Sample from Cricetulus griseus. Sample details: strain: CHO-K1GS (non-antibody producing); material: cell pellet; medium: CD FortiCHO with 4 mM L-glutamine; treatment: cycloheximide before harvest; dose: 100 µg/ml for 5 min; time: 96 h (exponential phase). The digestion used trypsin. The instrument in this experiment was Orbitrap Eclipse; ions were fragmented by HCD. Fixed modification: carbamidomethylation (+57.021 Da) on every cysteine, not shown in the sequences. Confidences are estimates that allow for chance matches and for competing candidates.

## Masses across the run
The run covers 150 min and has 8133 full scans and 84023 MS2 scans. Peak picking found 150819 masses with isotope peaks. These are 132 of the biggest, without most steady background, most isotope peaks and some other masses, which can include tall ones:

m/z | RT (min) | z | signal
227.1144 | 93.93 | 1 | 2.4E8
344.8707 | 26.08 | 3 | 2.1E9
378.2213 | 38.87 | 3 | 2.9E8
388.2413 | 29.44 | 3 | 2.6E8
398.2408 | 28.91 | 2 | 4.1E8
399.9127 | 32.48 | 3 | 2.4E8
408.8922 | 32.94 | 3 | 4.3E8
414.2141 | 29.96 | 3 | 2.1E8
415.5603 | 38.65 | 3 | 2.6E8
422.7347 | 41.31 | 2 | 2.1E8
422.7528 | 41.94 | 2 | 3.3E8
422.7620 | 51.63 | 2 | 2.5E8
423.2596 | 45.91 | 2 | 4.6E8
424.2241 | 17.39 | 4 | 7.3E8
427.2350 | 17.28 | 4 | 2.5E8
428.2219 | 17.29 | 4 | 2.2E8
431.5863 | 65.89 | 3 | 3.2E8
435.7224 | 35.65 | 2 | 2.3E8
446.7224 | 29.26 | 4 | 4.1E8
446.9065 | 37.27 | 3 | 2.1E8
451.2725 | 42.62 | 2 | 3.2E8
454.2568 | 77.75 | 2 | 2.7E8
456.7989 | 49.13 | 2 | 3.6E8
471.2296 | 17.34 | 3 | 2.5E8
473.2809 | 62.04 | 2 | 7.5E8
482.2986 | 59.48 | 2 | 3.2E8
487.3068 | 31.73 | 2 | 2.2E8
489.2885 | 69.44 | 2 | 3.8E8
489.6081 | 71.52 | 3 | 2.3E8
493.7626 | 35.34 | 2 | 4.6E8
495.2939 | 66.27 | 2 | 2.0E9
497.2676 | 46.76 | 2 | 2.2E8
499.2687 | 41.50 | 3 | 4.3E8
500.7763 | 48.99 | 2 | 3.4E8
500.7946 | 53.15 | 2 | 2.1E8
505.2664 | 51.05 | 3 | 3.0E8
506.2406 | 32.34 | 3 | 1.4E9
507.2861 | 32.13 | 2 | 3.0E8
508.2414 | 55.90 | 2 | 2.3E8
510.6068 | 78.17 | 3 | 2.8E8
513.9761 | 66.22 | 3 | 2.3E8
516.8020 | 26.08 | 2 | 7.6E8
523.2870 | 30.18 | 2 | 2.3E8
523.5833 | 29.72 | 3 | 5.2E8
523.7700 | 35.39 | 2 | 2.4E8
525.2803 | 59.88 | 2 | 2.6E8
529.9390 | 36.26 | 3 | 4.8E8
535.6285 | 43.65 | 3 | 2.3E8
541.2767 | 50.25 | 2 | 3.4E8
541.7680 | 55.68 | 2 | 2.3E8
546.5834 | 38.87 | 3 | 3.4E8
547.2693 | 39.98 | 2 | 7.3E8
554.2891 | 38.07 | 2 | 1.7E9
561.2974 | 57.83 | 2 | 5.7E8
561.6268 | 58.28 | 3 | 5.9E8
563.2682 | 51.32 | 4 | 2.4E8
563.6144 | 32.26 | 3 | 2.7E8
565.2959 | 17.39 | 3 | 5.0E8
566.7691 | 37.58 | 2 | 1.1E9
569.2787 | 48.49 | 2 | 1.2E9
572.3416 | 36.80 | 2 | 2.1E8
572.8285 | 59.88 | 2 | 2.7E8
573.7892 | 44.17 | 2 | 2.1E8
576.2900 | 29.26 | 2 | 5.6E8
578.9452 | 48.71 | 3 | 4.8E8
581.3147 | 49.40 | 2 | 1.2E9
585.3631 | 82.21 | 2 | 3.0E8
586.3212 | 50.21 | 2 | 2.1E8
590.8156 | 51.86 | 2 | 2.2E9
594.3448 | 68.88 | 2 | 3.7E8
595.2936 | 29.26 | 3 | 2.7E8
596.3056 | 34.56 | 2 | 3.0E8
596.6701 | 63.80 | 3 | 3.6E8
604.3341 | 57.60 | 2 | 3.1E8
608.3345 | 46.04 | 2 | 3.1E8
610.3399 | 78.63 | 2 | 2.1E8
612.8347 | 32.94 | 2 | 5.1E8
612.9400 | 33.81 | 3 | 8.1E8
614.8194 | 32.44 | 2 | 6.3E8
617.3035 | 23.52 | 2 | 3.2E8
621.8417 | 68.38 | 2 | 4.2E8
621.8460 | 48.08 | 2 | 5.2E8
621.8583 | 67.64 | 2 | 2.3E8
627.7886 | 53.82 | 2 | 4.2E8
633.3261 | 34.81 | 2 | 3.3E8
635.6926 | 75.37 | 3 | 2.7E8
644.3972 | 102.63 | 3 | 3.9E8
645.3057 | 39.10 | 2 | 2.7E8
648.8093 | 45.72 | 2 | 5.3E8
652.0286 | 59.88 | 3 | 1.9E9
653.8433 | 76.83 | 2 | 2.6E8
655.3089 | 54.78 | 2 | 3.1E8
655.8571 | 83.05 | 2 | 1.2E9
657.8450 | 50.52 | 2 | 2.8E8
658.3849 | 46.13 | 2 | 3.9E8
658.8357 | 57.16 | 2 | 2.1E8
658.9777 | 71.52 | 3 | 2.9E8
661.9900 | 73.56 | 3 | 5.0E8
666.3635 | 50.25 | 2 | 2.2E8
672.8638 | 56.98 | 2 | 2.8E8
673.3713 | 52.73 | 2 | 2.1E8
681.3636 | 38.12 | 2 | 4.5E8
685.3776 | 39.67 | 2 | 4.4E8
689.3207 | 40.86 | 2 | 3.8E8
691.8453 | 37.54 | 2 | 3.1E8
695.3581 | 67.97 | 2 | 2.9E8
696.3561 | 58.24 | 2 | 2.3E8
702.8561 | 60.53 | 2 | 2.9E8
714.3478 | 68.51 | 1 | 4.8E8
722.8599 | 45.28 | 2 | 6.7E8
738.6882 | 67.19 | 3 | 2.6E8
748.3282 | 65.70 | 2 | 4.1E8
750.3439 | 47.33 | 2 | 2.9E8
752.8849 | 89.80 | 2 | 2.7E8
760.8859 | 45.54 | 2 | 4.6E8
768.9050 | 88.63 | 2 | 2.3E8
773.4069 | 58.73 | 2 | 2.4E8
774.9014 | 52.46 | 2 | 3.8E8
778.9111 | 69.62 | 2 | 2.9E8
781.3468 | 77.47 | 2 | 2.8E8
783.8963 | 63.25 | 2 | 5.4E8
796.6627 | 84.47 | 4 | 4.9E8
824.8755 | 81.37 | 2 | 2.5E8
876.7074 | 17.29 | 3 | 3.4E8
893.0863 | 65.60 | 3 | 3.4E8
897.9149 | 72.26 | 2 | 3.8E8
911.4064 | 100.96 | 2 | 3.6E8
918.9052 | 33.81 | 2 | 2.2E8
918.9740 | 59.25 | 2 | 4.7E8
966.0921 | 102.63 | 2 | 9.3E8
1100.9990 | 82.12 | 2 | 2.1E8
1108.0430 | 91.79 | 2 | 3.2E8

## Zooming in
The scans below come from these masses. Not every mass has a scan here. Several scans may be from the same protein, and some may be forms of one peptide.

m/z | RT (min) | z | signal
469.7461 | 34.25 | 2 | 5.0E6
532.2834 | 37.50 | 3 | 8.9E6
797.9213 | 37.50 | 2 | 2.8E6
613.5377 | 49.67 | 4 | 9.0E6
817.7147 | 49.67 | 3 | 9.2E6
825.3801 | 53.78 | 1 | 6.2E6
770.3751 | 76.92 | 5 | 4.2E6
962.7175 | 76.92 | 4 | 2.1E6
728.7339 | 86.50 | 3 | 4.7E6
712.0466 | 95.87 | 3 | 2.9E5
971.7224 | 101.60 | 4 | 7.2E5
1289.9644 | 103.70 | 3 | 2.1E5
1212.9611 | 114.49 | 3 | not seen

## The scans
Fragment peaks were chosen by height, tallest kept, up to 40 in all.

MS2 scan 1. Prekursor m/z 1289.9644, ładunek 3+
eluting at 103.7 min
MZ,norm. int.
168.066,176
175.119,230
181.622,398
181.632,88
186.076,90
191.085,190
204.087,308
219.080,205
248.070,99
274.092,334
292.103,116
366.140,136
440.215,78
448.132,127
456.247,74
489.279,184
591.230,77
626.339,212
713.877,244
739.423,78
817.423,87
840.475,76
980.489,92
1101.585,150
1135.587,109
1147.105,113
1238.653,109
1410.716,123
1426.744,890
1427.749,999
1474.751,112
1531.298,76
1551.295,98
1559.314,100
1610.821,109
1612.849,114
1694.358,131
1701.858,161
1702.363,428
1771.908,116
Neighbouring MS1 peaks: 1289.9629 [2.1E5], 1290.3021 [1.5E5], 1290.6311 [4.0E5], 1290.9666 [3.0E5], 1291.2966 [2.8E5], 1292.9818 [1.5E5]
First choice: SMSCPSTGLEEDVLAHIGNVASSVPVENFTIHGGLSR
P(correct): 90%
Identified fragments: 1427.75 y13 isotope, 1426.74 y13, 1702.36 y33++ isotope, 713.88 y13++, 175.12 y1, 626.34 y6, 219.08 b2, 191.09 a2, 489.28 y5, 1701.86 y33++, 1101.59 y10, 448.13 b4-H2O, 1612.85 y15, 1559.31 y30++, 440.22 int. PVEN, 739.42 y7, 840.48 y8, 456.25 int. PSTGL

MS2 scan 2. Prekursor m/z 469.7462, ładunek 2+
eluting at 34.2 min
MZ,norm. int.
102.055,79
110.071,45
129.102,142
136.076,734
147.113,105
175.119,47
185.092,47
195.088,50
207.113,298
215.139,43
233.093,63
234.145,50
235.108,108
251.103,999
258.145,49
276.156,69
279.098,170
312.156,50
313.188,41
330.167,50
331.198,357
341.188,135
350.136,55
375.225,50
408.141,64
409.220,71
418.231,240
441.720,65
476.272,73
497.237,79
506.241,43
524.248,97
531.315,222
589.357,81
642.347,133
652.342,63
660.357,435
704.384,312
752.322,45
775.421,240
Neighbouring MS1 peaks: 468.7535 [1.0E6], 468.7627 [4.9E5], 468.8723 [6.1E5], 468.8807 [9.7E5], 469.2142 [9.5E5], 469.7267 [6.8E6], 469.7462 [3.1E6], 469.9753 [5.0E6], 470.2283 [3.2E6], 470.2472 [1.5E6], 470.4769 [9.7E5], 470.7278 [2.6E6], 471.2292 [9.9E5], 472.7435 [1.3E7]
First choice: YADLTVEK
P(correct): 99%
Identified fragments: 136.08 immonium Y, 704.38 y6, 207.11 a2, 775.42 y7, 129.10 y1-H2O, 235.11 b2, 147.11 y1, 589.36 y5, 102.06 immonium E, 476.27 y4, 276.16 y2, 350.14 b3, 312.16 int. DLT-H2O, 330.17 int. DLT, 375.23 y3, 258.15 y2-H2O
Probably co-isolated: DYELSPSK (2+), giving 234.15 y2, 279.10 b2, 331.20 y3, 408.14 b3, 418.23 y4, 531.32 y5, 660.36 y6

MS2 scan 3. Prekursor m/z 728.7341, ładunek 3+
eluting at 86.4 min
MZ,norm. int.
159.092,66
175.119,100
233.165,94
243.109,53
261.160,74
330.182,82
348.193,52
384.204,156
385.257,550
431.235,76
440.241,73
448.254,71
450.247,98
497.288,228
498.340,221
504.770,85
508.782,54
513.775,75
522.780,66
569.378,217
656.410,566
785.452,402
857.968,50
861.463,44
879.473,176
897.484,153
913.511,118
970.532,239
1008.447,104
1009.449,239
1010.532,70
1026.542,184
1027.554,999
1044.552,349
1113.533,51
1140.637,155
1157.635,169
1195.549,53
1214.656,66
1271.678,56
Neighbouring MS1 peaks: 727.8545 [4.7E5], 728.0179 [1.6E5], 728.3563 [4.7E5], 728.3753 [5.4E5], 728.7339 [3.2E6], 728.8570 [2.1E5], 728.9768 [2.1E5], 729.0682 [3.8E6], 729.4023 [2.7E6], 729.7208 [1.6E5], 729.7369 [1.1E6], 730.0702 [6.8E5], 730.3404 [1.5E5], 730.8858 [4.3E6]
First choice: VFHLPTTTFIGGQESALPLR
P(correct): 99%
Identified fragments: 1027.55 y10, 656.41 y6, 385.26 y3, 785.45 y7, 1044.55 b9, 970.53 y9, 497.29 b4, 498.34 y4, 569.38 y5, 1026.54 b9-H2O, 879.47 b8-H2O, 1157.64 b10, 384.20 b3, 1140.64 y11, 897.48 b8, 913.51 y8, 175.12 y1, 233.17 int. FI-CO, 513.78 b9-H2O++, 261.16 int. FI, 440.24 b8-H2O++, 448.25 y8-H2O++, 1010.53 y10-NH3, 522.78 b9++, 1214.66 b11, 1271.68 b12, 243.11 int. GGQ

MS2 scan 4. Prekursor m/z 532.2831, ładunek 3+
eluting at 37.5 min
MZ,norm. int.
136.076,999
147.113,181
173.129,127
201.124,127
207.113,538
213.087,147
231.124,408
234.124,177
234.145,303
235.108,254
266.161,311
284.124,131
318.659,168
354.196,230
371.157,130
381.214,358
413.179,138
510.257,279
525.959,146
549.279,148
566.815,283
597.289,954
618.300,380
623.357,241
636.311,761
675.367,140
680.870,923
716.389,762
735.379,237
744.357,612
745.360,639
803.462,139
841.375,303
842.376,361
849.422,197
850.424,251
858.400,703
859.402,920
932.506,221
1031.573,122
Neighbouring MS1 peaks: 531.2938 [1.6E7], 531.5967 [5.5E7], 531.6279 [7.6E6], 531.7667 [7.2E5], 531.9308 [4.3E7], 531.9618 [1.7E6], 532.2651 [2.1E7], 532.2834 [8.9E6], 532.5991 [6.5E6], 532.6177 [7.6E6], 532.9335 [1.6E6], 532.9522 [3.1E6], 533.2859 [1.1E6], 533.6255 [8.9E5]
Against scan 2, the neutral mass is about 656.35 Da heavier. Shared peaks include scan 2's b2 and y1. Shifted by that mass: scan 2's y2 to 932.51 (y8 here), y3 to 1031.57 (y9 here).
First choice: YADLTVEKETVQAK
P(correct): 99%
Identified fragments: 136.08 immonium Y, 680.87 y12++, 716.39 y13++, 207.11 a2, 566.82 y10++, 235.11 b2, 623.36 y11++, 932.51 y8, 147.11 y1, 675.37 y6, 803.46 y7, 201.12 y2-NH3, 1031.57 y9
Probably co-isolated: KHPDASVNFSEFSK (3+), giving 234.15 y2, 266.16 b2, 381.21 y3, 510.26 y4, 549.28 b5, 597.29 y5, 636.31 b6, 735.38 b7, 744.36 y6, 849.42 b8, 858.40 y7

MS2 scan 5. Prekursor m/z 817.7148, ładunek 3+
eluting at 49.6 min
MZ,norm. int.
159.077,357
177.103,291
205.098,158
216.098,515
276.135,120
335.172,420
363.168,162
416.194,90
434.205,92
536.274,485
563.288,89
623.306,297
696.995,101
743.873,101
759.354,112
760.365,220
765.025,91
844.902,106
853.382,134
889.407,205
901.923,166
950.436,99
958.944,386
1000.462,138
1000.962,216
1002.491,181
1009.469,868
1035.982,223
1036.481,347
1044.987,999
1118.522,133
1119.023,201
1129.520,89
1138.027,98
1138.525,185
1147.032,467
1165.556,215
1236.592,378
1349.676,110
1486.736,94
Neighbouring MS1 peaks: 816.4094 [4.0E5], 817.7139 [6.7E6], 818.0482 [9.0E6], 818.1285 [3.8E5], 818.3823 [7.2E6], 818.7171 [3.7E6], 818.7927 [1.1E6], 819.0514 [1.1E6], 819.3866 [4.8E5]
First choice: SAGFATNNSDHIAYLEHSPYEK
P(correct): 99%
Identified fragments: 1044.99 y18++, 1009.47 y17++, 216.10 b3, 536.27 y4, 1147.03 y20++, 335.17 a4, 958.94 y16++, 1236.59 y10, 159.08 b2, 1036.48 y18-NH3++, 623.31 y5, 177.10 int. GF-CO, 1035.98 y18-H2O++, 760.37 y6, 1000.96 y17-NH3++, 1165.56 y9, 889.41 y7, 1119.02 y19++ isotope, 1138.53 y20-NH3++, 1002.49 y8, 901.92 y15++, 363.17 b4, 205.10 int. GF, 1000.46 y17-H2O++, 1118.52 y19++, 276.14 int. AGF, 1349.68 y11, 844.90 y14++, 743.87 y12++, 950.44 y16-NH3++, 1138.03 y20-H2O++, 1486.74 y12, 434.21 b5, 765.03 y20+++, 416.19 b5-H2O

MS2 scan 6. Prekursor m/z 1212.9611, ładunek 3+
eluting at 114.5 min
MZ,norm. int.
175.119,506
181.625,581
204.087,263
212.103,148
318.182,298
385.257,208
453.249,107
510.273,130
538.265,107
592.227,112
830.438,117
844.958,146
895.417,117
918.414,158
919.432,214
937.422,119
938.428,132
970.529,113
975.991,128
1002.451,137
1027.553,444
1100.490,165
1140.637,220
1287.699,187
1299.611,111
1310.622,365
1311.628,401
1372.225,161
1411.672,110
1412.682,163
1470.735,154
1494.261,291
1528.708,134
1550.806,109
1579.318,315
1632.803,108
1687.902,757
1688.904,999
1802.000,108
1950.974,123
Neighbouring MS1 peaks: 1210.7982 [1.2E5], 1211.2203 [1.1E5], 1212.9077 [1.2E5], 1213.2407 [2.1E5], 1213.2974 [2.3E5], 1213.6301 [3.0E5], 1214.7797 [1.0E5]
Compared with scan 3, this peptide measures about 1452.68 Da heavier. Shared peaks include scan 3's y1, y3, y9, y10 and y11.
First choice: LGFYGLDESDLDKVFHLPTTTFIGGQESALPLR
P(correct): 90%
Identified fragments: 1688.90 y16 isotope, 1687.90 y16, 175.12 y1, 1027.55 y10, 318.18 b3, 1140.64 y11, 385.26 y3, 1287.70 y12, 510.27 a5, 895.42 b8, 970.53 y9, 538.27 b5
Probably co-isolated: ASPNSFWQPYIQTLPSEYDTPLYFEEEEVR (3+), giving 918.41 b8, 937.42 y7, 1100.49 y8, 1310.62 y10, 1411.67 y11

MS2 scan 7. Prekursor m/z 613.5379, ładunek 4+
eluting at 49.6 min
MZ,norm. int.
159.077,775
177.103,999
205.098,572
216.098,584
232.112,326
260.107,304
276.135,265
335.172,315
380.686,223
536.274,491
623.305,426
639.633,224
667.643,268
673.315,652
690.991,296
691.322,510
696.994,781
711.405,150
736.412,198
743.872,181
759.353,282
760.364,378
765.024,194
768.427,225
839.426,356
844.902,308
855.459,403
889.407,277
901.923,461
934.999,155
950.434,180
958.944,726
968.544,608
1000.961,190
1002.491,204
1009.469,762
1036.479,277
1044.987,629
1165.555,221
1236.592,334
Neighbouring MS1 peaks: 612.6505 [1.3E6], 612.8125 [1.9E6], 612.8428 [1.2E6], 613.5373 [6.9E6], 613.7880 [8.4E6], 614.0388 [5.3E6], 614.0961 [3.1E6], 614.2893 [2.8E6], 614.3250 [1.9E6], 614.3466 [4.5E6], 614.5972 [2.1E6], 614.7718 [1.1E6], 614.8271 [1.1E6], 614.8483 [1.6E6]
Same neutral mass as scan 5, in a different charge state and at about the same time. Shared peaks include scan 5's y10, y12++, y14++, y15++, y16++, y17++, y18++ and y20+++.
First choice: SAGFATNNSDHIAYLEHSPYEK
P(correct): 99%
Identified fragments: 177.10 int. GF-CO, 696.99 y18+++, 159.08 b2, 1009.47 y17++, 958.94 y16++, 673.32 y17+++, 1044.99 y18++, 216.10 b3, 205.10 int. GF, 536.27 y4, 901.92 y15++, 623.31 y5, 760.36 y6, 1236.59 y10, 844.90 y14++, 1036.48 y18-NH3++, 889.41 y7, 276.14 int. AGF, 639.63 y16+++, 380.69 y6++, 1165.56 y9, 1002.49 y8, 765.02 y20+++, 1000.96 y17-NH3++, 743.87 y12++, 950.43 y16-NH3++

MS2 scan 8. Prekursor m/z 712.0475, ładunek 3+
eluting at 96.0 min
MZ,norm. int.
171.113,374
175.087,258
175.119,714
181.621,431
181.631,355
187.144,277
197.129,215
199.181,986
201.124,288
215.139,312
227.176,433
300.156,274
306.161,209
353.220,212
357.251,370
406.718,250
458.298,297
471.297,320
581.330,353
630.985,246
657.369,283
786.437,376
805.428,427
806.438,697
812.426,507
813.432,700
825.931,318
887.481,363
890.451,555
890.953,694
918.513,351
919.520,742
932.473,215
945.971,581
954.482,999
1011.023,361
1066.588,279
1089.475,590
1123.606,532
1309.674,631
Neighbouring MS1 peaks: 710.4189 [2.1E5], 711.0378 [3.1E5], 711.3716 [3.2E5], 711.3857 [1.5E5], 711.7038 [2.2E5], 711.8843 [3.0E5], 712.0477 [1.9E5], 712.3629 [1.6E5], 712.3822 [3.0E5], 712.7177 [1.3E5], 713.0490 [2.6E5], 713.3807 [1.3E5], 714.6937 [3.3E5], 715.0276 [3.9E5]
First choice: ILQEAQNLMALTNVDTPLK with a sodium ion in place of a proton (+21.982 Da) (unlocalised)
P(correct): 40%
Identified fragments: 954.48 y17++, 199.18 a2, 890.95 y16++ isotope, 945.97 y17-NH3++, 890.45 y16++, 227.18 b2, 786.44 y7, 357.25 y3, 887.48 y8, 1011.02 y18++, 458.30 y4

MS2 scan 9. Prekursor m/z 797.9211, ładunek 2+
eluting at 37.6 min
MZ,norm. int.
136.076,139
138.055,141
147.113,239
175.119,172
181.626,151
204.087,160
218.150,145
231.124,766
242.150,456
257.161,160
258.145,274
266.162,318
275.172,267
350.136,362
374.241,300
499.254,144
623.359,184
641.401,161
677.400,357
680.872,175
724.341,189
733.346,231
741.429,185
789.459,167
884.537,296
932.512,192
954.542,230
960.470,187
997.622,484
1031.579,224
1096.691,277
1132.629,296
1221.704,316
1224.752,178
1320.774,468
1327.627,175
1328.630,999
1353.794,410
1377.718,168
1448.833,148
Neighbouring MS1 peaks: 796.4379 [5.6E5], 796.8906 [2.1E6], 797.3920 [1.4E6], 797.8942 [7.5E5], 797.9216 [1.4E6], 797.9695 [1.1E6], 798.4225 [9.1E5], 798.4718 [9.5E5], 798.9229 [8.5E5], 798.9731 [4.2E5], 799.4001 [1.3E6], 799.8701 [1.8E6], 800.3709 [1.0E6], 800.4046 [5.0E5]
The same neutral mass as scan 4, at another charge and at about the same time. Recurring here: that scan's y1, y8, y9, y11++ and y12++.
First choice: YADLTVEKETVQAK
P(correct): 99%
Identified fragments: 350.14 b3, 1132.63 y10, 147.11 y1, 1031.58 y9, 932.51 y8, 623.36 y11++, 680.87 y12++, 218.15 y2, 136.08 immonium Y

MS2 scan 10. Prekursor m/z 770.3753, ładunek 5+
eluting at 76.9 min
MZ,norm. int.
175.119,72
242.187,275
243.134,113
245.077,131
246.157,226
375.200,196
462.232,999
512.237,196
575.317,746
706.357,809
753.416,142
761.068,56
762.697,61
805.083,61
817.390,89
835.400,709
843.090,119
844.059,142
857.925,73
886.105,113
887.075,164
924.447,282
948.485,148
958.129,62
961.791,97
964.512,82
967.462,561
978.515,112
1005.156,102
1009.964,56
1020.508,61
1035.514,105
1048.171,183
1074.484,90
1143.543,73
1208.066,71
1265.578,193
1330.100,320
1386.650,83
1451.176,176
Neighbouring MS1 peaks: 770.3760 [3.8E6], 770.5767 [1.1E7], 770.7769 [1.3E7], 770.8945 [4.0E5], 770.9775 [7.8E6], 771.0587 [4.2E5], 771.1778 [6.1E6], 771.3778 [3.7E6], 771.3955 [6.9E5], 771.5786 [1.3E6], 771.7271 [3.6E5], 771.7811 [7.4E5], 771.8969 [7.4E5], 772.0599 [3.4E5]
First choice: LKPGEIDPNPETKPARPDPIDMDEDELEMLSEAR
P(correct): 90%
Identified fragments: 462.23 y4, 706.36 y6, 575.32 y5, 835.40 y7, 967.46 b26+++, 924.45 b25+++, 242.19 b2, 246.16 y2, 375.20 y3, 512.24 int. PGEID, 1048.17 b28+++, 948.49 y8, 753.42 b7, 245.08 int. DE, 843.09 b23+++, 243.13 int. EI, 886.11 b24+++, 978.52 b18++, 1005.16 b27+++, 817.39 y7-H2O, 964.51 b9, 175.12 y1, 761.07 b21+++

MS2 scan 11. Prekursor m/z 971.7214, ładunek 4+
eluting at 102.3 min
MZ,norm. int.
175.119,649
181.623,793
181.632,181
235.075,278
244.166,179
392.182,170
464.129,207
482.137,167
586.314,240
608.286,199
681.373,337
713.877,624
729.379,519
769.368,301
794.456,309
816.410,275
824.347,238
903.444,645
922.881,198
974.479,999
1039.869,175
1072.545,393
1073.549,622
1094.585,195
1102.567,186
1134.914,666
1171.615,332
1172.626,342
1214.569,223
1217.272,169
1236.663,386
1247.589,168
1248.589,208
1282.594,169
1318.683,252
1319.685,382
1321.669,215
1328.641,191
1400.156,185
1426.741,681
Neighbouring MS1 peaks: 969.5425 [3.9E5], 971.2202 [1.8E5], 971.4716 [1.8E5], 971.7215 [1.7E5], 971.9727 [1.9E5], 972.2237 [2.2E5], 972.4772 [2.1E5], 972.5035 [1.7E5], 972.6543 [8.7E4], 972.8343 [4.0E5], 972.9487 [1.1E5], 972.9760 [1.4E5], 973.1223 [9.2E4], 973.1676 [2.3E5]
Against scan 1, this peptide measures about 15.99 Da heavier. Shared peaks include scan 1's y1, y13 and y13++.
First choice: SM(ox)SCPSTGLEEDVLAHIGNVASSVPVENFTIHGGLSR
P(correct): 60%
Identified fragments: 1426.74 y13, 1134.91 y33+++, 175.12 y1, 713.88 y13++, 1073.55 y31+++, 235.08 b2, 464.13 b4-H2O, 1102.57 y32+++, 1039.87 y30+++, 1217.27 y35+++, 482.14 b4

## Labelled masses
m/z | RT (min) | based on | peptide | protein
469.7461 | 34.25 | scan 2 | YADLTVEK | Cdc5l
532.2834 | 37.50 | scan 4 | YADLTVEKETVQAK | Cdc5l
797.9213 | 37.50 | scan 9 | YADLTVEKETVQAK | Cdc5l
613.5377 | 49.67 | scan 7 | SAGFATNNSDHIAYLEHSPYEK | Cdc5l
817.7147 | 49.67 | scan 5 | SAGFATNNSDHIAYLEHSPYEK | Cdc5l
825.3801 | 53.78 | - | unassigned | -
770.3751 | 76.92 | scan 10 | LKPGEIDPNPETKPARPDPIDMDEDELEMLSEAR | Cdc5l
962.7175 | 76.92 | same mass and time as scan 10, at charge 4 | LKPGEIDPNPETKPARPDPIDMDEDELEMLSEAR | Cdc5l
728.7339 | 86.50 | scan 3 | VFHLPTTTFIGGQESALPLR | 2-oxoglutarate dehydrogenase complex component E1 (A0A061IPE2)
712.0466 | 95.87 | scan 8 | ILQEAQNLMALTNVDTPLK and a sodium ion in place of a proton (+21.982 Da), position not fixed by the fragments (only a guess) | Cdc5l, if the peptide is right
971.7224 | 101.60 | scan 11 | SM(ox)SCPSTGLEEDVLAHIGNVASSVPVENFTIHGGLSR (uncertain) | 2-oxoglutarate dehydrogenase complex component E1 (A0A061IPE2), if the peptide is right
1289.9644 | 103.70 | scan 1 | SMSCPSTGLEEDVLAHIGNVASSVPVENFTIHGGLSR | 2-oxoglutarate dehydrogenase complex component E1 (A0A061IPE2)
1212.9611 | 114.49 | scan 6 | LGFYGLDESDLDKVFHLPTTTFIGGQESALPLR | 2-oxoglutarate dehydrogenase complex component E1 (A0A061IPE2)

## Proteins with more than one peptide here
- Scans 1, 3 and 6: 3 peptides of 2-oxoglutarate dehydrogenase complex component E1 (H671_1g1694, A0A061IPE2). These scans cover residues 201-233 and 630-666 of its 1052 residues. Scan 11 may belong here too.
- Scans 2, 4, 5, 7, 9 and 10: 4 peptides of Cell division cycle 5-like protein (Cdc5l, A0A9J7EZX4). These scans cover residues 123-156, 602-623 and 788-801 of its 802 residues. Scan 8 may belong here too.